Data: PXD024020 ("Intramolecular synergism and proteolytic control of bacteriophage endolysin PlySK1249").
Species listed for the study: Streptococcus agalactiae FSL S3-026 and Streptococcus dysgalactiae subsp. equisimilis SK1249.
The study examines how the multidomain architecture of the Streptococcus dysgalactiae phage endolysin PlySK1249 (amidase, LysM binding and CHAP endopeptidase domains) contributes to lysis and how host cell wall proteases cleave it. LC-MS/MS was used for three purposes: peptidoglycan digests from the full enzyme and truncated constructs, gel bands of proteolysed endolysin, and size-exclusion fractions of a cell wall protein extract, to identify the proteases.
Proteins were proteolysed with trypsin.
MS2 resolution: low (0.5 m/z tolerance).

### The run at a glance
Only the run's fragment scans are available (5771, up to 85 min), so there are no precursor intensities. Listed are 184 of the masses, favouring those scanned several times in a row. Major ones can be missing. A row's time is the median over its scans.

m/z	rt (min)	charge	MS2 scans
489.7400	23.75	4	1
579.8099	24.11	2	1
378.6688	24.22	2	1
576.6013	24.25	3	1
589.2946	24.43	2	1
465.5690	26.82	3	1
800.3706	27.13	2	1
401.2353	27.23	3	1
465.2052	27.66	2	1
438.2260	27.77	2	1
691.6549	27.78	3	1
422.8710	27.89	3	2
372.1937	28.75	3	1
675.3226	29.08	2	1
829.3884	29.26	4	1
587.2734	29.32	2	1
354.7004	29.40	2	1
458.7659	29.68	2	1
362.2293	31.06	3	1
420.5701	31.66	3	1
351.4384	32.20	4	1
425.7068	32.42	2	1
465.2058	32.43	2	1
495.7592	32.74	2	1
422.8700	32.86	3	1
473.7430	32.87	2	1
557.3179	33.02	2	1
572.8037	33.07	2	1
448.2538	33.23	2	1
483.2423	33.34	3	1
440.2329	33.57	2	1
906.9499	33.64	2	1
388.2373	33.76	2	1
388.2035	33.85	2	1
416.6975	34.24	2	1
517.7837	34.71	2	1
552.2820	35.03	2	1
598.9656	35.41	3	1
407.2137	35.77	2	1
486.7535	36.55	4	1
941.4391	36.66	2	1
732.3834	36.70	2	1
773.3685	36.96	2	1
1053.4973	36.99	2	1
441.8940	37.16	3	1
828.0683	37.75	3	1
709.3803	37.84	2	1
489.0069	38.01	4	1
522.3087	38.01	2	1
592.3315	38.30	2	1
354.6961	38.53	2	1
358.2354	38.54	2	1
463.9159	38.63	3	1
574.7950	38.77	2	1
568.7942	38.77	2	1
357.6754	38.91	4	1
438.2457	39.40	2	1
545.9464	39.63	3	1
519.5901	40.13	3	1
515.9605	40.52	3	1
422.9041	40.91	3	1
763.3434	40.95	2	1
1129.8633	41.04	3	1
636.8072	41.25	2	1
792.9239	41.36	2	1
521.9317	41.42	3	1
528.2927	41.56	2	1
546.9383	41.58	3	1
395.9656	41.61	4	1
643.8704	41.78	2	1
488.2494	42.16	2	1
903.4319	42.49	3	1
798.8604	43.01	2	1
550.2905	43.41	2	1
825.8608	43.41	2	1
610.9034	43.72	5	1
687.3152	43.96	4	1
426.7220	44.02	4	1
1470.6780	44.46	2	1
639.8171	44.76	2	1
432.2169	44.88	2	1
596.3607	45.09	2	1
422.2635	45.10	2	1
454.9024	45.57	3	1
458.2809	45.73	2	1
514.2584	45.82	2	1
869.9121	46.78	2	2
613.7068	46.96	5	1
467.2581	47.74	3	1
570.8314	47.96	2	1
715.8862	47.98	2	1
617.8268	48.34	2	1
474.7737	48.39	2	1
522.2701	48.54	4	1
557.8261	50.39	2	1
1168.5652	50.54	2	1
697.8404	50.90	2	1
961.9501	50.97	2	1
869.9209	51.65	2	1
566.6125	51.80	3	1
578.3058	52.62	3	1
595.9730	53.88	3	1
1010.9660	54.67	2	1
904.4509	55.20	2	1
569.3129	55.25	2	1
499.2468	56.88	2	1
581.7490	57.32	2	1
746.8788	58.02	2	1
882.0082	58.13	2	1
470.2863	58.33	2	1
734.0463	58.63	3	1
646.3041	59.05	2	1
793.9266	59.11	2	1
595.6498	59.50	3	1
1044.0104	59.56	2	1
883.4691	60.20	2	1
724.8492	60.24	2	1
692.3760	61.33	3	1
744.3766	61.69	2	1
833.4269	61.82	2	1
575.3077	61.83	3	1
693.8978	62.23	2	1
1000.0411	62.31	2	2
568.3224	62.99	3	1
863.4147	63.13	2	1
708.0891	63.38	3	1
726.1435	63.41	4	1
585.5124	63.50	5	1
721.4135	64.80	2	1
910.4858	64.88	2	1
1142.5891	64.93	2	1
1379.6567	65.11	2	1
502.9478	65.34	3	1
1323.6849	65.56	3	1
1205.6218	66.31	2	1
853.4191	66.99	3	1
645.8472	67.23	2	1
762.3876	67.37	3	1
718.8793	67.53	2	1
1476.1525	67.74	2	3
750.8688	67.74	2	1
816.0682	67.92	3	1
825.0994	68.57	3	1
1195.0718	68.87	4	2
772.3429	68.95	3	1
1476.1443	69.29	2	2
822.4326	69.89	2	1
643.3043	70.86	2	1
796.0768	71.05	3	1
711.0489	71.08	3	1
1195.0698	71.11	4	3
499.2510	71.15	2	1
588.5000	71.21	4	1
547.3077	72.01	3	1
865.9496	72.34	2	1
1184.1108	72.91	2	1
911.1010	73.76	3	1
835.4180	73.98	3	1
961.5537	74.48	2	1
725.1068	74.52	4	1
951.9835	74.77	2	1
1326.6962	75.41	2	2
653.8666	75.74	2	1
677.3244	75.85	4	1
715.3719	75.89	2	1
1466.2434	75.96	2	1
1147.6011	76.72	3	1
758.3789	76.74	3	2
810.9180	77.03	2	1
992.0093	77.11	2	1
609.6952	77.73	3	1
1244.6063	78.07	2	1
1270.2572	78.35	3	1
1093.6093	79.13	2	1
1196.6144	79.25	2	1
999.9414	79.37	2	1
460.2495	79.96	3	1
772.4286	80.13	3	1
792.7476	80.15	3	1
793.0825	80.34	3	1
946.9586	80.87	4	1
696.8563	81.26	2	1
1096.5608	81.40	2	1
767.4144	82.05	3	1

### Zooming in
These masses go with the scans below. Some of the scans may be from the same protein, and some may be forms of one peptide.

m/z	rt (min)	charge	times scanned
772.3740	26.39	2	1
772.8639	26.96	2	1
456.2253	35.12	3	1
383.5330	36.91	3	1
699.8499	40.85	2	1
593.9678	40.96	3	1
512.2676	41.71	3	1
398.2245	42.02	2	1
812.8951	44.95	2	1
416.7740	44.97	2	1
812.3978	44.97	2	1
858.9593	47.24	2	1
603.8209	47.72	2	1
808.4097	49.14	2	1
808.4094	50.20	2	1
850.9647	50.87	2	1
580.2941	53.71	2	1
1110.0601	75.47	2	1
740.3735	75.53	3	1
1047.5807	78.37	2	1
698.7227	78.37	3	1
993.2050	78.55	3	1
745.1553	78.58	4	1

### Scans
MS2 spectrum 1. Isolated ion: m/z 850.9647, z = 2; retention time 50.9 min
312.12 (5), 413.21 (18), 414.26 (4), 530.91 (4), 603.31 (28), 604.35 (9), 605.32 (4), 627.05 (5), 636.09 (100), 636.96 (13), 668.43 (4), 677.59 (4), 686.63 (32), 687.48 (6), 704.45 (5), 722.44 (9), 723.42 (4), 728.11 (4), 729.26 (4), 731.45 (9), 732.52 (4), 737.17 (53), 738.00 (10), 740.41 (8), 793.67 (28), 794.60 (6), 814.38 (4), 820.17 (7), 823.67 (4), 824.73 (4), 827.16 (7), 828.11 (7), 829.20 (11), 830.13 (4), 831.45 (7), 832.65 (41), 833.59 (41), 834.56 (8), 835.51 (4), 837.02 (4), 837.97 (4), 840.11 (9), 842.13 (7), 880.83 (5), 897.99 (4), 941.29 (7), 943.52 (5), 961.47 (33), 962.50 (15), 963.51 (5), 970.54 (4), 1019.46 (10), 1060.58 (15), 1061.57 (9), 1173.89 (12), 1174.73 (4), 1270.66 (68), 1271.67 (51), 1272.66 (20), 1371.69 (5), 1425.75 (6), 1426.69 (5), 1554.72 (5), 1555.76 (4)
Assignments: 603.31 = y(5), 731.45 = y(6) +K, 832.65 = y(7) +T, 961.47 = y(8) +E, 1060.58 = y(9) +V, 530.91 = y(9)^2+, 1270.66 = y(11) +PL, 636.09 = y(11)^2+, 1371.69 = y(12) +T, 686.63 = y(12)^2+, 737.17 = y(13)^2+ +T, 793.67 = y(14)^2+ +I, 740.41 = b(7), 970.54 = b(9) +ET, 1425.75 = b(13), 1554.72 = b(14) +E, 814.38 = y(7)-H2O, 943.52 = y(8)-H2O, 312.12 = b(3)-H2O, 413.21 = b(4)-H2O, 722.44 = b(7)-H2O, 842.13 = precursor-H2O^2+, 414.26 = b(4)-H2O iso1, 604.35 = y(5) iso1, 732.52 = y(6) iso1, 962.50 = y(8) iso1, 1061.57 = y(9) iso1, 1271.67 = y(11) iso1, 1426.69 = b(13) iso1, 1555.76 = b(14) iso1
Assignment: DITTPLVETKPMVEK
Estimated probability: 99%

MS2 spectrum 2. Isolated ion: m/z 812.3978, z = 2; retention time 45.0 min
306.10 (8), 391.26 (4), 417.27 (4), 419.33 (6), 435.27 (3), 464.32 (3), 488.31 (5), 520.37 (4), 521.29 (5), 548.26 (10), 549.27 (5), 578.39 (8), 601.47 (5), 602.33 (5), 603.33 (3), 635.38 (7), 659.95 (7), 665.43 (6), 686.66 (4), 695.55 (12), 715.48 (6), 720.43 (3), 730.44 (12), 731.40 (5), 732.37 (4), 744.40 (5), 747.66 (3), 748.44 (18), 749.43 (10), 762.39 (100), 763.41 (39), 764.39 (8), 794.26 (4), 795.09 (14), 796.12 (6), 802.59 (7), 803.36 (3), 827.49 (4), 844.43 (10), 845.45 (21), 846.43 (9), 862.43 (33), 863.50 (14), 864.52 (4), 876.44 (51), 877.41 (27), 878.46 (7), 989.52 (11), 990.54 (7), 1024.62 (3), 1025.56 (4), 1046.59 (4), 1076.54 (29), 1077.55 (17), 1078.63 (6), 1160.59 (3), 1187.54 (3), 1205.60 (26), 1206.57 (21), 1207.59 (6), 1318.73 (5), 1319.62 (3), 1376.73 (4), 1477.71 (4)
Assignments: 464.32 = y(4), 521.29 = y(5) +G, 578.39 = y(6) +G, 665.43 = y(7) +S, 762.39 = y(8) +P, 876.44 = y(9) +N, 989.52 = y(10) +L, 1076.54 = y(11) +S, 1205.60 = y(12) +E, 1318.73 = y(13) +I, 659.95 = y(13)^2+, 695.55 = y(14)^2+ +A, 306.10 = b(3) +YAA, 419.33 = b(4) +I, 548.26 = b(5) +E, 635.38 = b(6) +S, 748.44 = b(7) +L, 862.43 = b(8) +N, 1046.59 = b(10) +PS, 1160.59 = b(12) +GG, 1376.73 = b(14) +SE, 1477.71 = b(15) +T, 744.40 = y(8)-H2O, 1187.54 = y(12)-H2O, 730.44 = b(7)-H2O, 844.43 = b(8)-H2O, 845.45 = b(8)-NH3, 391.26 = a(4), 520.37 = a(5), 720.43 = a(7), 549.27 = b(5) iso1, 731.40 = b(7)-H2O iso1, 749.43 = b(7) iso1, 763.41 = y(8) iso1, 846.43 = b(8)-NH3 iso1, 863.50 = b(8) iso1, 877.41 = y(9) iso1, 990.54 = y(10) iso1, 1077.55 = y(11) iso1, 1206.57 = y(12) iso1, 1319.62 = y(13) iso1
Assignment: YAAIESLNPSGGSETK
Estimated probability: 99%

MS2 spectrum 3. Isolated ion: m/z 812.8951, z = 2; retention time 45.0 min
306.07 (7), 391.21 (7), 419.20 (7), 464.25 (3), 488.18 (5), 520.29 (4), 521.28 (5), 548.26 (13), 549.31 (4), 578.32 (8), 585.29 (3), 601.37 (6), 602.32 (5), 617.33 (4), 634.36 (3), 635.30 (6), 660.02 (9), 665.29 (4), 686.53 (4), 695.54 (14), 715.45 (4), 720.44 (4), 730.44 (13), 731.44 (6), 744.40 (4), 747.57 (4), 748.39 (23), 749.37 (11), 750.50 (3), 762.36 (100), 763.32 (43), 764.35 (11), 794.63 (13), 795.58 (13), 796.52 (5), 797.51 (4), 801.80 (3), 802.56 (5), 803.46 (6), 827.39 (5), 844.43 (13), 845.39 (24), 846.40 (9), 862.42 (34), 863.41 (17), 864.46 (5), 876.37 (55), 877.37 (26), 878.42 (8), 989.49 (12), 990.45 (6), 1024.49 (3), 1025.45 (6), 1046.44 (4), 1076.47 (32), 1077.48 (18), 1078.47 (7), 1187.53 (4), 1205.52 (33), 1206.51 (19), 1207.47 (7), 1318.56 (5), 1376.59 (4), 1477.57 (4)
Assignments: 464.25 = y(4), 521.28 = y(5) +G, 578.32 = y(6) +G, 665.29 = y(7) +S, 762.36 = y(8) +P, 876.37 = y(9) +N, 989.49 = y(10) +L, 1076.47 = y(11) +S, 1205.52 = y(12) +E, 1318.56 = y(13) +I, 660.02 = y(13)^2+, 695.54 = y(14)^2+ +A, 306.07 = b(3) +YAA, 419.20 = b(4) +I, 548.26 = b(5) +E, 635.30 = b(6) +S, 748.39 = b(7) +L, 862.42 = b(8) +N, 1046.44 = b(10) +PS, 1376.59 = b(14), 1477.57 = b(15) +T, 744.40 = y(8)-H2O, 1187.53 = y(12)-H2O, 617.33 = b(6)-H2O, 730.44 = b(7)-H2O, 844.43 = b(8)-H2O, 845.39 = b(8)-NH3, 391.21 = a(4), 520.29 = a(5), 720.44 = a(7), 803.46 = precursor-H2O^2+, 549.31 = b(5) iso1, 731.44 = b(7)-H2O iso1, 749.37 = b(7) iso1, 763.32 = y(8) iso1, 846.40 = b(8)-NH3 iso1, 863.41 = b(8) iso1, 877.37 = y(9) iso1, 990.45 = y(10) iso1, 1077.48 = y(11) iso1, 1206.51 = y(12) iso1
Assignment: YAAIESLNPSGGSETK with an M+1 precursor
Estimated probability: 90%

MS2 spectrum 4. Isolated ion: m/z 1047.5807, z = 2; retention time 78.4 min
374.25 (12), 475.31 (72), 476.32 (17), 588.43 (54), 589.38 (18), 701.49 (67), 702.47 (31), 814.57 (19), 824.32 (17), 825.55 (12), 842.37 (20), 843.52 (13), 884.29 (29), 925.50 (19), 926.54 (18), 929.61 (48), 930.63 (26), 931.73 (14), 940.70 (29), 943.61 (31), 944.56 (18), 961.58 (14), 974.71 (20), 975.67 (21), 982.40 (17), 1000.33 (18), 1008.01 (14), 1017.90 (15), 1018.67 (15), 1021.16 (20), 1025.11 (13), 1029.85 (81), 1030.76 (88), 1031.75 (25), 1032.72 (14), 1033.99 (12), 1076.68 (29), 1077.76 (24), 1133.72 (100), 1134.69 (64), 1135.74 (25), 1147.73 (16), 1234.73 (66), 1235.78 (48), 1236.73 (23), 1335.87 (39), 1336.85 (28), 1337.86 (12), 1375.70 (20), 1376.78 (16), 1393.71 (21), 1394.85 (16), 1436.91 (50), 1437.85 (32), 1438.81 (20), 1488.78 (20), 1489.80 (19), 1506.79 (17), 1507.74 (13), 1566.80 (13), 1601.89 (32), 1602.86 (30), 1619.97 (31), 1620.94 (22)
Assignments: 374.25 = y(3) +NIK, 475.31 = y(4) +T, 588.43 = y(5) +I, 701.49 = y(6) +L, 814.57 = y(7) +I, 929.61 = y(8) +D, 1076.68 = y(9) +F, 1133.72 = y(10) +G, 1234.73 = y(11) +T, 1335.87 = y(12) +T, 1436.91 = y(13) +T, 884.29 = y(16)^2+ +SNE, 940.70 = y(17)^2+ +I, 961.58 = b(9), 1018.67 = b(10) +G, 1393.71 = b(13) +FDI, 1506.79 = b(14) +L, 1619.97 = b(15) +I, 943.61 = b(9)-H2O, 1375.70 = b(13)-H2O, 1488.78 = b(14)-H2O, 1601.89 = b(15)-H2O, 476.32 = y(4) iso1, 589.38 = y(5) iso1, 702.47 = y(6) iso1, 930.63 = y(8) iso1, 944.56 = b(9)-H2O iso1, 1077.76 = y(9) iso1, 1134.69 = y(10) iso1, 1235.78 = y(11) iso1, 1336.85 = y(12) iso1, 1376.78 = b(13)-H2O iso1, 1394.85 = b(13) iso1, 1437.85 = y(13) iso1, 1507.74 = b(14) iso1, 1620.94 = b(15) iso1
Assignment: LTISNETTTGFDILITNIK
Estimated probability: 90%

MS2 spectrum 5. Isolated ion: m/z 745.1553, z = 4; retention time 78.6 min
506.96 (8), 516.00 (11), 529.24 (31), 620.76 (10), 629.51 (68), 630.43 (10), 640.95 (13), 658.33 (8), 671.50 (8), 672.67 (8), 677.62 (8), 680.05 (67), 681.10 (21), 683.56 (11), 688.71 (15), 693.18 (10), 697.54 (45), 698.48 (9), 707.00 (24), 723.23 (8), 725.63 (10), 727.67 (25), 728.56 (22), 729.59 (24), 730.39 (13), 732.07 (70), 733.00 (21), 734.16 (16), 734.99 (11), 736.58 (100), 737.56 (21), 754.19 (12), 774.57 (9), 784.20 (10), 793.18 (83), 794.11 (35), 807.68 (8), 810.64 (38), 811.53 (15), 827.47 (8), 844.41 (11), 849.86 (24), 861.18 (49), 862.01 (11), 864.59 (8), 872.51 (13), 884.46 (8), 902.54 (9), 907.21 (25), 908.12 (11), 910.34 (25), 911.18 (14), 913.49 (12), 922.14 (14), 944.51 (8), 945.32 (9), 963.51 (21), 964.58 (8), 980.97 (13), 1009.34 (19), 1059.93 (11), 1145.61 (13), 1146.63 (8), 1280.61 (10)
Assignments: 902.54 = y(9), 516.00 = y(10)^2+ +K, 629.51 = y(12)^2+ +NI, 680.05 = y(13)^2+ +T, 736.58 = y(14)^2+ +I, 793.18 = y(15)^2+ +L, 907.21 = y(17)^2+ +DI, 1009.34 = y(19)^2+ +GF, 1059.93 = y(20)^2+ +T, 707.00 = y(20)^3+, 658.33 = b(6), 1280.61 = b(12), 697.54 = b(13)^2+ +I, 754.19 = b(14)^2+ +L, 810.64 = b(15)^2+ +I, 861.18 = b(16)^2+ +T, 506.96 = y(10)-H2O^2+, 529.24 = b(5) or y(15)^3+, 884.46 = y(9)-H2O or y(25)^3+
Assignment: LTISNETTTGFDILITNIKDDNGIAAVK
Estimated probability: 90%

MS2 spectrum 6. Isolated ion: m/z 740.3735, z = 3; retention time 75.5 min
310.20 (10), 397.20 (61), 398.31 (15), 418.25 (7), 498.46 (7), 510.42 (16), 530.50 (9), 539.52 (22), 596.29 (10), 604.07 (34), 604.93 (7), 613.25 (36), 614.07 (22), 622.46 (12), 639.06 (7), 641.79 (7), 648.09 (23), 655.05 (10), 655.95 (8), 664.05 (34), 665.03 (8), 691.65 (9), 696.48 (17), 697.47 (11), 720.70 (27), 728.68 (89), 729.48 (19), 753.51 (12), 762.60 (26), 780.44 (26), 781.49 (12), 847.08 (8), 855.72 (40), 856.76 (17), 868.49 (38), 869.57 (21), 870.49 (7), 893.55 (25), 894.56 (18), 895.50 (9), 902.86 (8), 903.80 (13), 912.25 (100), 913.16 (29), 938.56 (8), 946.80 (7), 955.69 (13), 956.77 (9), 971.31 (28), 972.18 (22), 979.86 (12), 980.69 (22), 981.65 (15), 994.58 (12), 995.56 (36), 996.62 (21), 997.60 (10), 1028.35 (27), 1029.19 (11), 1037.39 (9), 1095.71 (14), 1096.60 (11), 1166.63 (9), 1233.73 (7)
Assignments: 310.20 = y(2) +YK, 397.20 = y(3) +S, 510.42 = y(4) +L, 696.48 = y(5) +W, 938.56 = y(7) +NQ, 995.56 = y(8) +G, 498.46 = y(8)^2+, 664.05 = y(11)^2+ +TTE, 720.70 = y(12)^2+ +L, 780.44 = b(6), 893.55 = b(7) +L, 994.58 = b(8) +T, 1095.71 = b(9) +T, 641.79 = b(11)^2+ +EG, 762.60 = b(13)^2+ +NQ, 855.72 = b(14)^2+ +W, 912.25 = b(15)^2+ +L, 955.69 = b(16)^2+ +S, 1037.39 = b(17)^2+ +Y, 655.05 = y(11)-H2O^2+, 539.52 = b(9)-H2O^2+, 604.07 = b(10)-H2O^2+, 753.51 = b(13)-H2O^2+, 902.86 = b(15)-H2O^2+, 946.80 = b(16)-H2O^2+, 613.25 = y(10)^2+ or b(10)^2+, 398.31 = y(3) iso1, 781.49 = b(6) iso1, 894.56 = b(7) iso1, 996.62 = y(8) iso1, 1096.60 = b(9) iso1
Assignment: IFYDQILTTEGNQWLSYK
Estimated probability: 99%

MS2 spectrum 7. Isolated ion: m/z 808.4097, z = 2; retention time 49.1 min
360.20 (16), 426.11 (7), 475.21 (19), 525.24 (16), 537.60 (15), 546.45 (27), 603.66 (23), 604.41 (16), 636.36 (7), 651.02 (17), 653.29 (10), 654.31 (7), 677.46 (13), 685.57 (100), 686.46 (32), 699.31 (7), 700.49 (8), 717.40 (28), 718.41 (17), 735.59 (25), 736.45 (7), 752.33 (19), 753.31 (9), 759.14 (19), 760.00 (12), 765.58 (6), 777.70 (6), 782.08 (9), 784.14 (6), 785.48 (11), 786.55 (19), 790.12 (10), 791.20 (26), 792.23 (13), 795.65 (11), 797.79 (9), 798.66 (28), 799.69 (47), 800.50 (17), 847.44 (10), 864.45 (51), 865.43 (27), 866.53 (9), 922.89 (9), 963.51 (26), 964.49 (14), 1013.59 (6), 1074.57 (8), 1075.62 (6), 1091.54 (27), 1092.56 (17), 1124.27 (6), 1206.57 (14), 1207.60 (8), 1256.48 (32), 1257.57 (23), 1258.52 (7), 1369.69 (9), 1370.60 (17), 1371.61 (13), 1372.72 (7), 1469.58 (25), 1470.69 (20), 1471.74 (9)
Assignments: 360.20 = y(3) +NVK, 475.21 = y(4) +D, 717.40 = y(6) +NK, 864.45 = y(7) +F, 963.51 = y(8) +V, 1091.54 = y(9) +Q, 546.45 = y(9)^2+, 1206.57 = y(10) +D, 1369.69 = y(11) +Y, 685.57 = y(11)^2+, 759.14 = y(12)^2+ +F, 525.24 = b(4), 653.29 = b(5) +Q, 752.33 = b(6) +V, 1013.59 = b(8) +FN, 1256.48 = b(10) +KD, 1370.60 = b(11) +N, 1469.58 = b(12) +V, 699.31 = y(6)-H2O, 847.44 = y(7)-NH3, 1074.57 = y(9)-NH3, 636.36 = b(5)-NH3, 799.69 = precursor-H2O^2+, 718.41 = y(6) iso1, 753.31 = b(6) iso1, 865.43 = y(7) iso1, 964.49 = y(8) iso1, 1075.62 = y(9)-NH3 iso1, 1092.56 = y(9) iso1, 1207.60 = y(10) iso1, 1257.57 = b(10) iso1, 1371.61 = b(11) iso1, 1470.69 = b(12) iso1
Assignment: VFYDQVFNKDNVK
Estimated probability: 99%

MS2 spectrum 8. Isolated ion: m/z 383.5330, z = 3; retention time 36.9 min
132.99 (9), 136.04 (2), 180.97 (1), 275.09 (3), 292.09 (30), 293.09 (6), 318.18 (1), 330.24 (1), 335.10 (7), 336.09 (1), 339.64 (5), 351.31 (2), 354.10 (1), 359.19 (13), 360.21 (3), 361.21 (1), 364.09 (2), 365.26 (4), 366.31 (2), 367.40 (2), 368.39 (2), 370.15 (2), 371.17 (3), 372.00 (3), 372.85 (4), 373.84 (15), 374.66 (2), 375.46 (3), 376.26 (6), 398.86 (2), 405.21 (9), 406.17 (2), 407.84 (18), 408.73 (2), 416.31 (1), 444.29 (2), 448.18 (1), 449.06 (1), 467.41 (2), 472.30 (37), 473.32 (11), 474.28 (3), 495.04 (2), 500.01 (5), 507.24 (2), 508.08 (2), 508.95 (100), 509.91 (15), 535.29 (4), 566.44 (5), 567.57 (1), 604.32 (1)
Assignments: no ion series assigned
Assignment: unknown

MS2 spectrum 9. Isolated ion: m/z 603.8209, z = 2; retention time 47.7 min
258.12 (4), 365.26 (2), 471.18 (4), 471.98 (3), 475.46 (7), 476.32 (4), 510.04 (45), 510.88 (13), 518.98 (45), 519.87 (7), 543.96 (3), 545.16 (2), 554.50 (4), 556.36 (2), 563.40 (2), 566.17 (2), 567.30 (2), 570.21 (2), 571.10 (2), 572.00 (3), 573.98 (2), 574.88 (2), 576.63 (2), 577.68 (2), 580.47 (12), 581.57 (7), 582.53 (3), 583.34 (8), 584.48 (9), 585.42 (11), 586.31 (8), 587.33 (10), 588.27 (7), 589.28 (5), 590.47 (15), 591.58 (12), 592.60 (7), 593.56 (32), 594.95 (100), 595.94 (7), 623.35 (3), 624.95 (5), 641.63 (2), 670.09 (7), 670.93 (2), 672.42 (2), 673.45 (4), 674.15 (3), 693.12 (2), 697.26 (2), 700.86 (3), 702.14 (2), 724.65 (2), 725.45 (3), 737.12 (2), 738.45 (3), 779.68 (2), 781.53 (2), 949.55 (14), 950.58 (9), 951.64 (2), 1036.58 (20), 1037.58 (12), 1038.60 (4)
Assignments: 623.35 = y(5), 949.55 = y(8) +PTQ, 475.46 = y(8)^2+, 1036.58 = y(9) +S, 518.98 = y(9)^2+, 554.50 = y(10)^2+ +A, 258.12 = b(3) +VAS, 584.48 = b(6) +PTQ, 510.04 = y(9)-H2O^2+, 594.95 = precursor-H2O^2+, 950.58 = y(8) iso1, 1037.58 = y(9) iso1
Assignment: VASPTQFTLDK
Estimated probability: 98%

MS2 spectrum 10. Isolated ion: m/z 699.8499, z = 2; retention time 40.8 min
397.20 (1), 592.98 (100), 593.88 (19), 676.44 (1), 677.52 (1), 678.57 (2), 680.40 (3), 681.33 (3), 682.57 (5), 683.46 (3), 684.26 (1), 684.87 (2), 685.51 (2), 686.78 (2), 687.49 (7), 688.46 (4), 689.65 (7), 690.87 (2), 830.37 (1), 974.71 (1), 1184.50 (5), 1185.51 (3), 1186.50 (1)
Assignments: 397.20 = y(3) +YSK, 1184.50 = y(10), 592.98 = y(10)^2+, 1185.51 = y(10) iso1
Assignment: TLPEQGNYVYSK
Estimated probability: 90%

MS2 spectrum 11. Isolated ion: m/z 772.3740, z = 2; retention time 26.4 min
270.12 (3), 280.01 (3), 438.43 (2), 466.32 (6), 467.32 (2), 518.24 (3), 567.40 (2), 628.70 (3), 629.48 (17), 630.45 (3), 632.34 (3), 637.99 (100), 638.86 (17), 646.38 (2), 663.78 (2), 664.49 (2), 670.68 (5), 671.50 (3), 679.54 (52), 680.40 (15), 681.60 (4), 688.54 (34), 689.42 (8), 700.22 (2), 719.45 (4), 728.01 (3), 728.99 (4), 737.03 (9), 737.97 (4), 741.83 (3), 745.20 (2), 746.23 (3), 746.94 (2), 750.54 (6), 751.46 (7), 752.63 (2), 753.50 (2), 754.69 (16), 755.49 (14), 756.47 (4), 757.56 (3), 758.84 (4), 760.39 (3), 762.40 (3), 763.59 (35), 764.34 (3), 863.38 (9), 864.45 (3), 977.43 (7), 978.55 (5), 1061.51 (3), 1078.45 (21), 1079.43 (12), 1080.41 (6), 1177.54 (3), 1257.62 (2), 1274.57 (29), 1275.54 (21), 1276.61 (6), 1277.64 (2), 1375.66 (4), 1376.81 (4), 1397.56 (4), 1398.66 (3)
Assignments: 518.24 = y(4), 632.34 = y(5) +N, 719.45 = y(6) +S, 863.38 = y(8) +SG, 977.43 = y(9) +N, 1078.45 = y(10) +T, 1177.54 = y(11) +V, 1274.57 = y(12) +P, 637.99 = y(12)^2+, 1375.66 = y(13) +T, 688.54 = y(13)^2+, 737.03 = y(14)^2+ +P, 270.12 = b(3) +APT, 466.32 = b(5) +PV, 567.40 = b(6) +T, 1397.56 = b(14), 1061.51 = y(10)-NH3, 1257.62 = y(12)-NH3, 679.54 = y(13)-H2O^2+, 751.46 = b(8)-NH3, 763.59 = precursor-H2O^2+, 467.32 = b(5) iso1, 752.63 = b(8)-NH3 iso1, 864.45 = y(8) iso1, 978.55 = y(9) iso1, 1079.43 = y(10) iso1, 1275.54 = y(12) iso1, 1376.81 = y(13) iso1, 1398.66 = b(14) iso1
Assignment: APTPVTNSGSNNQEK
Estimated probability: 99%

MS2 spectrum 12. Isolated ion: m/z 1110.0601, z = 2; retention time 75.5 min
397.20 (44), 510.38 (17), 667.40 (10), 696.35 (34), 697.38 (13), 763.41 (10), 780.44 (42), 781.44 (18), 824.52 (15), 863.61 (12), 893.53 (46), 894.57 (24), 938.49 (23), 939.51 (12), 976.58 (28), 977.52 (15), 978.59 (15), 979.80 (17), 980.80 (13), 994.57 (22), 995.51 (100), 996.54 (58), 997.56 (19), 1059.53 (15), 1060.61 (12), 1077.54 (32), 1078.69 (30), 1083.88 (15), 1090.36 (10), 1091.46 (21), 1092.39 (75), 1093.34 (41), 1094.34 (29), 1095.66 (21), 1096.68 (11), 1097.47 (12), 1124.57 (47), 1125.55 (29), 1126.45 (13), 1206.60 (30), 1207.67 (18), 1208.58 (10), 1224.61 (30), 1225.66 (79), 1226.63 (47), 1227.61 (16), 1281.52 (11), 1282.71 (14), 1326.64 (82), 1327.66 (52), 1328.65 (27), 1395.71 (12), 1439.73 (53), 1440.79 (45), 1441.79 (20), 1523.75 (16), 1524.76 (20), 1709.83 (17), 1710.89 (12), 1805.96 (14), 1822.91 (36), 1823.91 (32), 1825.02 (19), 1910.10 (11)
Same neutral mass as scan 6, in a different charge state and at about the same time. The peaks in common include that scan's b(7), b(8), b(9), y(3), y(4), y(5), y(7) and y(8).
Assignments: 397.20 = y(3) +SYK, 510.38 = y(4) +L, 696.35 = y(5) +W, 824.52 = y(6) +Q, 938.49 = y(7) +N, 995.51 = y(8) +G, 1124.57 = y(9) +E, 1225.66 = y(10) +T, 1326.64 = y(11) +T, 1439.73 = y(12) +L, 667.40 = b(5), 780.44 = b(6) +I, 893.53 = b(7) +L, 994.57 = b(8) +T, 1095.66 = b(9) +T, 1224.61 = b(10) +E, 1281.52 = b(11) +G, 1395.71 = b(12) +N, 1523.75 = b(13) +Q, 1709.83 = b(14) +W, 1822.91 = b(15) +L, 763.41 = b(6)-NH3, 976.58 = b(8)-H2O, 1077.54 = b(9)-H2O, 1206.60 = b(10)-H2O, 1805.96 = b(15)-NH3, 697.38 = y(5) iso1, 781.44 = b(6) iso1, 894.57 = b(7) iso1, 939.51 = y(7) iso1, 996.54 = y(8) iso1, 1096.68 = b(9) iso1, 1125.55 = y(9) iso1, 1207.67 = b(10)-H2O iso1, 1226.63 = y(10) iso1, 1327.66 = y(11) iso1, 1440.79 = y(12) iso1, 1710.89 = b(14) iso1, 1823.91 = b(15) iso1
Assignment: IFYDQILTTEGNQWLSYK
Estimated probability: 99%

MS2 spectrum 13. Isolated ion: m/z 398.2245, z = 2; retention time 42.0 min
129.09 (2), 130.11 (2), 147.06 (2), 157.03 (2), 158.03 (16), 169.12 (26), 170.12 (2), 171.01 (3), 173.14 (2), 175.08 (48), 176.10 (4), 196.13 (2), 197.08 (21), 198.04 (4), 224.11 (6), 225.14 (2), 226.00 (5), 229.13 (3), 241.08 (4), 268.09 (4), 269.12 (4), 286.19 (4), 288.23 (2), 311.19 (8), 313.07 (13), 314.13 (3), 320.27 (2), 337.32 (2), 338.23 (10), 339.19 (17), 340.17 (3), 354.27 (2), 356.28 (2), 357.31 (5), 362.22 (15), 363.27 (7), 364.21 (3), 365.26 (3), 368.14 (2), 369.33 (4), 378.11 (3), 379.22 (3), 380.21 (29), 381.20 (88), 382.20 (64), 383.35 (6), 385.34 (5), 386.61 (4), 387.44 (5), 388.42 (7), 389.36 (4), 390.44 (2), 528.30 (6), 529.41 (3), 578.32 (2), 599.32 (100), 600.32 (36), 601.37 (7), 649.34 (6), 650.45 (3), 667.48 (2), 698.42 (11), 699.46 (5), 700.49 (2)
Assignments: 147.06 = y(1) +K, 381.20 = y(3) +YA, 528.30 = y(4) +F, 599.32 = y(5) +A, 698.42 = y(6) +V, 197.08 = b(2) +PV, 268.09 = b(3) +A, 578.32 = b(5) +FY, 649.34 = b(6) +A, 129.09 = y(1)-H2O, 130.11 = y(1)-NH3, 169.12 = a(2), 529.41 = y(4) iso1, 600.32 = y(5) iso1, 650.45 = b(6) iso1, 699.46 = y(6) iso1
Assignment: PVAFYAK
Estimated probability: 99%

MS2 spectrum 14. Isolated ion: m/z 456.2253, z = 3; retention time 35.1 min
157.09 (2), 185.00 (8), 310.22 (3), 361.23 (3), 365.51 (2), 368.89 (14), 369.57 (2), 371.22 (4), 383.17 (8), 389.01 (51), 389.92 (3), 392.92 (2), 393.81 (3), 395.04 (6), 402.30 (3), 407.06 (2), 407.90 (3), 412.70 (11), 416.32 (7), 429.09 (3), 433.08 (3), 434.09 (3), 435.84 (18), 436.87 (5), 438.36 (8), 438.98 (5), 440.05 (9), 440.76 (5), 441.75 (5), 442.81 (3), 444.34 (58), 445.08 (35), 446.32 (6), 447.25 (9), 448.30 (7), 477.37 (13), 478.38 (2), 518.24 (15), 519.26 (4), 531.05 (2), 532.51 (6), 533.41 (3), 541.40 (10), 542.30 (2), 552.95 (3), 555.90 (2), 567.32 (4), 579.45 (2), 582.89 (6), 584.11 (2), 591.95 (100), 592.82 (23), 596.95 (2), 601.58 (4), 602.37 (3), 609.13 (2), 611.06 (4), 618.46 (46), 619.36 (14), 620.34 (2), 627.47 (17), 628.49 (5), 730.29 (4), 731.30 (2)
Assignments: 371.22 = y(3) +SHK, 518.24 = y(4) +F, 477.37 = y(8)^2+, 541.40 = y(9)^2+ +Q, 591.95 = y(10)^2+ +T, 627.47 = y(11)^2+ +A, 185.00 = b(2) +IA, 618.46 = y(11)-H2O^2+, 157.09 = a(2), 383.17 = y(6)-NH3^2+ or y(6)-H2O^2+, 519.26 = y(4) iso1
Assignment: IATQGNYTFSHK
Estimated probability: 90%

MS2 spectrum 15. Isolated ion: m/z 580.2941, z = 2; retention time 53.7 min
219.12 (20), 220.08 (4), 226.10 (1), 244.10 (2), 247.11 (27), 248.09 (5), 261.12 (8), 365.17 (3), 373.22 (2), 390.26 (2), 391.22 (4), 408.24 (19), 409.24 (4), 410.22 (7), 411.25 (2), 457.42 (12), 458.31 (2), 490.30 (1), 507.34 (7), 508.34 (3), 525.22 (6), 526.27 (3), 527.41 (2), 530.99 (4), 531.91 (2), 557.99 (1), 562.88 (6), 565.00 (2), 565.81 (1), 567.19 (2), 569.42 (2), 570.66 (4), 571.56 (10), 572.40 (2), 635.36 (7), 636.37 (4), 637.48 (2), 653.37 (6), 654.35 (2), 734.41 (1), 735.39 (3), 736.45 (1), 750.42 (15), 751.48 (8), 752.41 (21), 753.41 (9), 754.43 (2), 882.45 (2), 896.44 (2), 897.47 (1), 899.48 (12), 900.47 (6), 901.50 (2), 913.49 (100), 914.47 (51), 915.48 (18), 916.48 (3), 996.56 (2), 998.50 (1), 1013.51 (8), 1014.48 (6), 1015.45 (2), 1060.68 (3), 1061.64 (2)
Compared with scan 7, this peptide measures about 456.23 Da lighter. Shared peaks include scan 7's b(4), b(5), b(6) and b(8). Moved by the same mass, divided by the ion's charge: scan 7's y(6) to 261.12 (y(2) here), y(7) to 408.24 (y(3) here), y(10) to 750.42 (y(6) here), y(11) to 913.49 (y(7) here), y(11)^2+ to 457.42 (y(7)^2+ here).
Assignments: 261.12 = y(2) +NK, 408.24 = y(3) +F, 750.42 = y(6) +DQV, 913.49 = y(7) +Y, 457.42 = y(7)^2+, 1060.68 = y(8) +F, 530.99 = y(8)^2+, 247.11 = b(2) +VF, 410.22 = b(3) +Y, 525.22 = b(4) +D, 653.37 = b(5) +Q, 752.41 = b(6) +V, 899.48 = b(7) +F, 1013.51 = b(8) +N, 391.22 = y(3)-NH3, 896.44 = y(7)-NH3, 735.39 = b(6)-NH3, 996.56 = b(8)-NH3, 219.12 = a(2), 571.56 = precursor-H2O^2+, 409.24 = y(3) iso1, 411.25 = b(3) iso1, 526.27 = b(4) iso1, 654.35 = b(5) iso1, 736.45 = b(6)-NH3 iso1, 751.48 = y(6) iso1, 753.41 = b(6) iso1, 897.47 = y(7)-NH3 iso1, 900.47 = b(7) iso1, 914.47 = y(7) iso1, 1014.48 = b(8) iso1, 1061.64 = y(8) iso1
Assignment: VFYDQVFNK
Estimated probability: 99%

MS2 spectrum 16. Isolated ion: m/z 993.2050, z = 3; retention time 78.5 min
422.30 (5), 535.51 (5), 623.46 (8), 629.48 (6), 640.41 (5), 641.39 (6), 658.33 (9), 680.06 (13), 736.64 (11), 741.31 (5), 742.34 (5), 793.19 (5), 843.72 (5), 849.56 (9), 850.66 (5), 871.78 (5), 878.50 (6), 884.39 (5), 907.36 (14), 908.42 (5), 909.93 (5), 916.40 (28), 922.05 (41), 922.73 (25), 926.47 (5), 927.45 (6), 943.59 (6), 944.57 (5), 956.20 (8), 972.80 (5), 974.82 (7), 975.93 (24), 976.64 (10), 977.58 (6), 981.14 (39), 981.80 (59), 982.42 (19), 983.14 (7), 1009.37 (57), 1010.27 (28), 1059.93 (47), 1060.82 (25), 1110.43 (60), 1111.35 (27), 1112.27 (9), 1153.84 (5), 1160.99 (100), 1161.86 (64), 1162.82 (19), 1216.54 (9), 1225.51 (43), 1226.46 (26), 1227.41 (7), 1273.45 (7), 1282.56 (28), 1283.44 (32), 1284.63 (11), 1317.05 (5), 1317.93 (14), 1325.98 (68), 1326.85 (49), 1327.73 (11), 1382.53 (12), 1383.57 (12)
The same neutral mass as scan 5, at another charge and at about the same time. The peaks in common include scan 5's b(6), y(12)^2+, y(13)^2+, y(14)^2+, y(15)^2+, y(17)^2+, y(19)^2+ and y(20)^2+.
Assignments: 629.48 = y(12)^2+, 680.06 = y(13)^2+ +T, 736.64 = y(14)^2+ +I, 793.19 = y(15)^2+ +L, 849.56 = y(16)^2+ +I, 907.36 = y(17)^2+ +D, 1009.37 = y(19)^2+ +GF, 1059.93 = y(20)^2+ +T, 1110.43 = y(21)^2+ +T, 1160.99 = y(22)^2+ +T, 1225.51 = y(23)^2+ +E, 1282.56 = y(24)^2+ +N, 1325.98 = y(25)^2+ +S, 1382.53 = y(26)^2+ +I, 922.05 = y(26)^3+, 658.33 = b(6), 1153.84 = b(21)^2+, 640.41 = b(6)-H2O, 641.39 = b(6)-NH3, 741.31 = b(7)-H2O, 742.34 = b(7)-NH3, 943.59 = b(9)-H2O
Assignment: LTISNETTTGFDILITNIKDDNGIAAVK
Estimated probability: 90%

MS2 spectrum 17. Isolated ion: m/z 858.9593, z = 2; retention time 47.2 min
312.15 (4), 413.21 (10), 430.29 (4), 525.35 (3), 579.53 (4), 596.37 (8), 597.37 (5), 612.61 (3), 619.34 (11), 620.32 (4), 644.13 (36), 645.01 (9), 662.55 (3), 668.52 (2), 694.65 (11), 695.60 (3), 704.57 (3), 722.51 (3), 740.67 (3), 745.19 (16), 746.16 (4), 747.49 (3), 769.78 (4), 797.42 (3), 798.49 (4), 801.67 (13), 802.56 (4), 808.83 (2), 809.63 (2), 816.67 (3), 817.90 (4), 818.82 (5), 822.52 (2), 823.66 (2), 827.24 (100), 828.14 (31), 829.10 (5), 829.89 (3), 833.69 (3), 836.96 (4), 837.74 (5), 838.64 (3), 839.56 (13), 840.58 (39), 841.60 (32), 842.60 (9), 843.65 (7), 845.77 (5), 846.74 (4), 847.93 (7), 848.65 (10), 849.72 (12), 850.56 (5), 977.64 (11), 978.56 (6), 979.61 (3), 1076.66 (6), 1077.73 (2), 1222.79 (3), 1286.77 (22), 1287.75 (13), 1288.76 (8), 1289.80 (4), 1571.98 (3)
Relative to scan 1, the neutral mass is about 15.99 Da heavier. Shifted by that mass: that scan's y(5) to 619.34, y(6) to 747.49, y(7) to 848.65, y(8) to 977.64, y(9) to 1076.66.
Assignments: 619.34 = y(5), 747.49 = y(6) +K, 848.65 = y(7) +T, 977.64 = y(8) +E, 1076.66 = y(9) +V, 1286.77 = y(11) +PL, 644.13 = y(11)^2+, 694.65 = y(12)^2+ +T, 745.19 = y(13)^2+ +T, 801.67 = y(14)^2+ +I, 312.15 = b(3)-H2O, 413.21 = b(4)-H2O, 722.51 = b(7)-H2O, 620.32 = y(5) iso1, 978.56 = y(8) iso1, 1077.73 = y(9) iso1, 1287.75 = y(11) iso1
Assignment: DITTPLVETKPM[Oxidation]VEK
Estimated probability: 99%

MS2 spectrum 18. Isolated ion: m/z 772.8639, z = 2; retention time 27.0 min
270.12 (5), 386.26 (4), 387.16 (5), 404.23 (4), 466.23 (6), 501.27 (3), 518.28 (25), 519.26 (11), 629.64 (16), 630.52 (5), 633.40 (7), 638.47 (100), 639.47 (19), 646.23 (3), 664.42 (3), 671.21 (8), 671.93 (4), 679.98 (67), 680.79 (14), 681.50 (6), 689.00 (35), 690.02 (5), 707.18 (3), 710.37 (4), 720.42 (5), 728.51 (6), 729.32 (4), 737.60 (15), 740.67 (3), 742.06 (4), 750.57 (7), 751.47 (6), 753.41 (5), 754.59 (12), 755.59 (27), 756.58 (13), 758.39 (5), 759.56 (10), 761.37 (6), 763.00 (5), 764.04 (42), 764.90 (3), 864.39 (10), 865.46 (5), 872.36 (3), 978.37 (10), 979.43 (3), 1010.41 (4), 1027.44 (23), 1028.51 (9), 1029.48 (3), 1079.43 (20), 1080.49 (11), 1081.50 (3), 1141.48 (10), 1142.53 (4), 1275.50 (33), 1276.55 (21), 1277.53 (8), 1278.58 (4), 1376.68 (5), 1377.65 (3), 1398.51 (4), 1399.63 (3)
Against scan 11, the neutral mass is about 0.98 Da heavier. Shared peaks include that scan's b(3), b(5), y(4), y(12)^2+ and y(13)^2+.
Assignments: 404.23 = y(3) +QEK, 518.28 = y(4) +N, 633.40 = y(5) +N[Deamidated], 720.42 = y(6) +S, 864.39 = y(8) +SG, 978.37 = y(9) +N, 1079.43 = y(10) +T, 1275.50 = y(12) +PV, 638.47 = y(12)^2+, 1376.68 = y(13) +T, 689.00 = y(13)^2+, 737.60 = y(14)^2+ +P, 270.12 = b(3) +APT, 466.23 = b(5) +PV, 1027.44 = b(11), 1141.48 = b(12) +N, 1398.51 = b(14) +QE, 386.26 = y(3)-H2O, 387.16 = y(3)-NH3, 501.27 = y(4)-NH3, 679.98 = y(13)-H2O^2+, 664.42 = b(7)-NH3, 1010.41 = b(11)-NH3, 764.04 = precursor-H2O^2+, 519.26 = y(4) iso1, 865.46 = y(8) iso1, 979.43 = y(9) iso1, 1028.51 = b(11) iso1, 1080.49 = y(10) iso1, 1142.53 = b(12) iso1, 1276.55 = y(12) iso1, 1377.65 = y(13) iso1, 1399.63 = b(14) iso1
Assignment: APTPVTNSGSN[Deamidated]NQEK
Estimated probability: 90%
Lower-ranked matches: APTPVTNSGSNN[Deamidated]QEK 10%
The site of the modification is ambiguous.

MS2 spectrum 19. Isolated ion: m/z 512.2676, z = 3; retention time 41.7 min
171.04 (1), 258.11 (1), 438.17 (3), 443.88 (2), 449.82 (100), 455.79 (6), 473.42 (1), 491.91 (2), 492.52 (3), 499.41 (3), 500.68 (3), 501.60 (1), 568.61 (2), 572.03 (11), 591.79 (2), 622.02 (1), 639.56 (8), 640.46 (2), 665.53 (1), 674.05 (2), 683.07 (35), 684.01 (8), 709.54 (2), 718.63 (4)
Against scan 9, the neutral mass is about 328.15 Da heavier. Moved by the same mass, divided by the ion's charge: scan 9's y(8)^2+ to 639.56 (y(11)^2+ here), y(9)^2+ to 683.07 (y(12)^2+ here), y(10)^2+ to 718.63 (y(13)^2+ here).
Assignments: 639.56 = y(11)^2+, 683.07 = y(12)^2+ +S, 455.79 = y(12)^3+, 718.63 = y(13)^2+ +A, 572.03 = y(5)-H2O, 449.82 = y(12)-H2O^3+, 438.17 = b(5)-H2O
Assignment: VASPTQFTLDKGDR
Estimated probability: 90%

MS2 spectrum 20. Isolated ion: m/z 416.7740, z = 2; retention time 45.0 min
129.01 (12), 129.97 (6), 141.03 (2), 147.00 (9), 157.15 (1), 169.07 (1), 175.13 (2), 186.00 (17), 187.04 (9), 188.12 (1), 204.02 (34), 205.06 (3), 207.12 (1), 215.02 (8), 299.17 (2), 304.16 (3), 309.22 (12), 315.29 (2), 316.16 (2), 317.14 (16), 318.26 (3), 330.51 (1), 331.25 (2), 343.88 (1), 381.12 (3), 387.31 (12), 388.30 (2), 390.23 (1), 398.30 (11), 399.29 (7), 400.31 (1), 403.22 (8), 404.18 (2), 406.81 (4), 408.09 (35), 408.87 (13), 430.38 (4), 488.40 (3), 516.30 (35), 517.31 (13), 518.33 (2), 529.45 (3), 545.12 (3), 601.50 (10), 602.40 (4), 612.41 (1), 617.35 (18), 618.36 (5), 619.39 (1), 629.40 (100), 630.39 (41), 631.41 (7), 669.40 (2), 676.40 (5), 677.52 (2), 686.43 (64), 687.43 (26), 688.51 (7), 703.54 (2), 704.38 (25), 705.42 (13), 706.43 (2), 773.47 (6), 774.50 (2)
Assignments: 147.00 = y(1) +K, 204.02 = y(2) +G, 317.14 = y(3) +L, 430.38 = y(4) +L, 529.45 = y(5) +V, 676.40 = y(6) +F, 304.16 = b(2) +RF, 403.22 = b(3) +V, 516.30 = b(4) +L, 629.40 = b(5) +L, 686.43 = b(6) +G, 186.00 = y(2)-H2O, 299.17 = y(3)-H2O, 488.40 = a(4), 129.01 = a(1) or y(1)-H2O, 408.09 = precursor-H2O^2+, 404.18 = b(3) iso1, 517.31 = b(4) iso1, 630.39 = b(5) iso1, 677.52 = y(6) iso1, 687.43 = b(6) iso1
Assignment: RFVLLGK
Estimated probability: 99%

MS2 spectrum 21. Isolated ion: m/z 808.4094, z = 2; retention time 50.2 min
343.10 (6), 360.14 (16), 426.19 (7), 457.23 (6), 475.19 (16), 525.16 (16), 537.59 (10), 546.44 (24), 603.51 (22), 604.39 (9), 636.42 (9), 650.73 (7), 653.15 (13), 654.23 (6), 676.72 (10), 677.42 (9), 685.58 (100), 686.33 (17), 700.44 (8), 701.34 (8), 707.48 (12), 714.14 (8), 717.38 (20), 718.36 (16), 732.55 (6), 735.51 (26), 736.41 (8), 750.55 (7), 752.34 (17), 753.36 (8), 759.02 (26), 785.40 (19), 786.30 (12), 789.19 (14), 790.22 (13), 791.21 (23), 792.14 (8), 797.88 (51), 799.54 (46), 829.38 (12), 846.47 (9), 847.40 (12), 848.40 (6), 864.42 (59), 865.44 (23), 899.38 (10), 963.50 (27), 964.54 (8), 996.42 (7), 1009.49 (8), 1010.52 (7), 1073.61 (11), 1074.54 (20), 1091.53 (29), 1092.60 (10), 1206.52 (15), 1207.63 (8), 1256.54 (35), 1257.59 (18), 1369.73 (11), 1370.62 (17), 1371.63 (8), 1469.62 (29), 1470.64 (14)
Same precursor as scan 7. Recurring here: that scan's y(7), y(8), y(9), y(9)^2+, y(10), y(11), y(11)^2+ and y(12)^2+.
Assignments: 360.14 = y(3) +NVK, 475.19 = y(4) +D, 717.38 = y(6) +NK, 864.42 = y(7) +F, 963.50 = y(8) +V, 1091.53 = y(9) +Q, 546.44 = y(9)^2+, 1206.52 = y(10) +D, 1369.73 = y(11) +Y, 685.58 = y(11)^2+, 759.02 = y(12)^2+ +F, 525.16 = b(4), 653.15 = b(5) +Q, 752.34 = b(6) +V, 899.38 = b(7) +F, 1256.54 = b(10) +NKD, 1370.62 = b(11) +N, 1469.62 = b(12) +V, 735.51 = b(12)^2+, 343.10 = y(3)-NH3, 457.23 = y(4)-H2O, 847.40 = y(7)-NH3, 1074.54 = y(9)-NH3, 996.42 = b(8)-NH3, 799.54 = precursor-H2O^2+, 654.23 = b(5) iso1, 753.36 = b(6) iso1, 848.40 = y(7)-NH3 iso1, 865.44 = y(7) iso1, 964.54 = y(8) iso1, 1092.60 = y(9) iso1, 1207.63 = y(10) iso1, 1257.59 = b(10) iso1, 1371.63 = b(11) iso1, 1470.64 = b(12) iso1
Assignment: VFYDQVFNKDNVK
Estimated probability: 99%

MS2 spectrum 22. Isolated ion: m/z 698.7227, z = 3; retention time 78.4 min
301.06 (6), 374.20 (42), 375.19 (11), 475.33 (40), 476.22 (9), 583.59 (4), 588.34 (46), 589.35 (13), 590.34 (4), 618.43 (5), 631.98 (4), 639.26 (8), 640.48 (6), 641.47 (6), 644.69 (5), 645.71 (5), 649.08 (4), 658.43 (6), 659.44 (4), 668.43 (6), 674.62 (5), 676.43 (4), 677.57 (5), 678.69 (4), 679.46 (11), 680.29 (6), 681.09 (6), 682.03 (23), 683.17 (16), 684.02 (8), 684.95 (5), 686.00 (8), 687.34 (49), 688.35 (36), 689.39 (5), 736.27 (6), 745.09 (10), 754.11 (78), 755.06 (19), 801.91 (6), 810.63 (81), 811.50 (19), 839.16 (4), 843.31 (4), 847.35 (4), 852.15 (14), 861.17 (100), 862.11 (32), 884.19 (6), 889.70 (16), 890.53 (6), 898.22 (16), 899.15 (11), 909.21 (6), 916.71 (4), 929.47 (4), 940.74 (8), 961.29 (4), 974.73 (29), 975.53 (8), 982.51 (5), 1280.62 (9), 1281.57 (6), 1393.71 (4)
Same neutral mass as scan 4, in a different charge state and at about the same time. Recurring here: scan 4's b(9), b(13), y(3), y(4), y(5), y(8), y(16)^2+ and y(17)^2+.
Assignments: 374.20 = y(3) +NIK, 475.33 = y(4) +T, 588.34 = y(5) +I, 929.47 = y(8) +DIL, 668.43 = y(12)^2+, 884.19 = y(16)^2+, 940.74 = y(17)^2+ +I, 658.43 = b(6), 961.29 = b(9) +TTT, 1280.62 = b(12) +GFD, 1393.71 = b(13) +I, 754.11 = b(14)^2+ +L, 810.63 = b(15)^2+ +I, 861.17 = b(16)^2+ +T, 974.73 = b(18)^2+ +NI, 843.31 = b(8)-NH3, 631.98 = b(12)-H2O^2+, 745.09 = b(14)-H2O^2+, 852.15 = b(16)-H2O^2+, 375.19 = y(3) iso1, 476.22 = y(4) iso1, 589.35 = y(5) iso1, 1281.57 = b(12) iso1
Assignment: LTISNETTTGFDILITNIK
Estimated probability: 90%

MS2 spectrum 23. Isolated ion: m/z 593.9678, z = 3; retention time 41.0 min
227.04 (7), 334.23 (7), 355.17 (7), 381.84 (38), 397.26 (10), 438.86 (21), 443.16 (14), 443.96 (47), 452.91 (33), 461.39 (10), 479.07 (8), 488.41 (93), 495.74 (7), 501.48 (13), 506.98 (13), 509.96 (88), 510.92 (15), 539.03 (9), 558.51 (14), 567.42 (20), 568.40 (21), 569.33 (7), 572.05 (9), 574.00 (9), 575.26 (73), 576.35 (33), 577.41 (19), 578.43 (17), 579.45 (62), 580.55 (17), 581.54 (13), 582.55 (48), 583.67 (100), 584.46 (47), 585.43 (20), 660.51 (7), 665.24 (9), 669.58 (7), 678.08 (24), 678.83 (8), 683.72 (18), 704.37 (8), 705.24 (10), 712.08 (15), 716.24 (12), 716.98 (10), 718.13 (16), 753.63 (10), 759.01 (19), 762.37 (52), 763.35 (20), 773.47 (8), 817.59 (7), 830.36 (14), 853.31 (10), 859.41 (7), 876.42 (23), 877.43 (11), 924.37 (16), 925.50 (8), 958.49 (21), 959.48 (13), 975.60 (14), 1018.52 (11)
Against scan 2, this peptide measures about 156.10 Da heavier. The peaks in common include that scan's y(7), y(8) and y(9). Moved by the same mass: that scan's b(4) to 575.26 (b(5) here), b(5) to 704.37 (b(6) here), b(8) to 1018.52 (b(9) here).
Assignments: 665.24 = y(7), 762.37 = y(8) +P, 381.84 = y(8)^2+, 876.42 = y(9) +N, 438.86 = y(9)^2+, 495.74 = y(10)^2+ +L, 539.03 = y(11)^2+ +S, 575.26 = b(5), 704.37 = b(6) +E, 452.91 = b(8)^2+ +SL, 1018.52 = b(9) +N, 509.96 = b(9)^2+, 558.51 = b(10)^2+ +P, 817.59 = b(16)^2+, 859.41 = y(9)-NH3, 773.47 = b(7)-H2O, 443.96 = b(8)-H2O^2+, 576.35 = b(5) iso1, 763.35 = y(8) iso1, 877.43 = y(9) iso1
Assignment: RYAAIESLNPSGGSETK
Estimated probability: 95%

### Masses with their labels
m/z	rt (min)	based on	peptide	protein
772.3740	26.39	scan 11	APTPVTNSGSNNQEK	Surface antigen-related protein (A0A0H1ZMZ4)
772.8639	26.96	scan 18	APTPVTNSGSN[Deamidated]NQEK (site uncertain)	Surface antigen-related protein (A0A0H1ZMZ4)
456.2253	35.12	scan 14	IATQGNYTFSHK	Surface antigen-related protein (A0A0H1ZMZ4)
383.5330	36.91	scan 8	unassigned	-
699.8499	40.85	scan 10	TLPEQGNYVYSK	Surface antigen-related protein (A0A0H1ZMZ4)
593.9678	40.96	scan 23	RYAAIESLNPSGGSETK	Surface antigen-related protein (A0A0H1ZMZ4)
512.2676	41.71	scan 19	VASPTQFTLDKGDR	Surface antigen-related protein (A0A0H1ZMZ4)
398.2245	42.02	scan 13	PVAFYAK	Surface antigen-related protein (A0A0H1ZMZ4)
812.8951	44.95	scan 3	YAAIESLNPSGGSETK with an M+1 precursor	Surface antigen-related protein (A0A0H1ZMZ4)
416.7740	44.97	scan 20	RFVLLGK	Surface antigen-related protein (A0A0H1ZMZ4)
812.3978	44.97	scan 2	YAAIESLNPSGGSETK	Surface antigen-related protein (A0A0H1ZMZ4)
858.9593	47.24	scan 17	DITTPLVETKPM[Oxidation]VEK	Surface antigen-related protein (A0A0H1ZMZ4)
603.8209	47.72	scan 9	VASPTQFTLDK	Surface antigen-related protein (A0A0H1ZMZ4)
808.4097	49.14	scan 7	VFYDQVFNKDNVK	Surface antigen-related protein (A0A0H1ZMZ4)
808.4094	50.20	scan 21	VFYDQVFNKDNVK	Surface antigen-related protein (A0A0H1ZMZ4)
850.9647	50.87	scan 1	DITTPLVETKPMVEK	Surface antigen-related protein (A0A0H1ZMZ4)
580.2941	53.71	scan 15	VFYDQVFNK	Surface antigen-related protein (A0A0H1ZMZ4)
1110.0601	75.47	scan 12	IFYDQILTTEGNQWLSYK	Surface antigen-related protein (A0A0H1ZMZ4)
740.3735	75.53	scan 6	IFYDQILTTEGNQWLSYK	Surface antigen-related protein (A0A0H1ZMZ4)
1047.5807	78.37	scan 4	LTISNETTTGFDILITNIK	Surface antigen-related protein (A0A0H1ZMZ4)
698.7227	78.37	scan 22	LTISNETTTGFDILITNIK	Surface antigen-related protein (A0A0H1ZMZ4)
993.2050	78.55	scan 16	LTISNETTTGFDILITNIKDDNGIAAVK	Surface antigen-related protein (A0A0H1ZMZ4)
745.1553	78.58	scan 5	LTISNETTTGFDILITNIKDDNGIAAVK	Surface antigen-related protein (A0A0H1ZMZ4)

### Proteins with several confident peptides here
- Scans 1, 2, 3, 4, 5, 6, 7, 9, 10, 11, 12, 13, 14, 15, 16, 17, 18, 19, 20, 21, 22 and 23: 15 peptides of Surface antigen-related protein (NCTC8181_01991, A0A0H1ZMZ4). These scans cover residues 94-120, 133-139, 144-156, 168-211, 220-251, 258-264 and 291-318 of its 544 residues.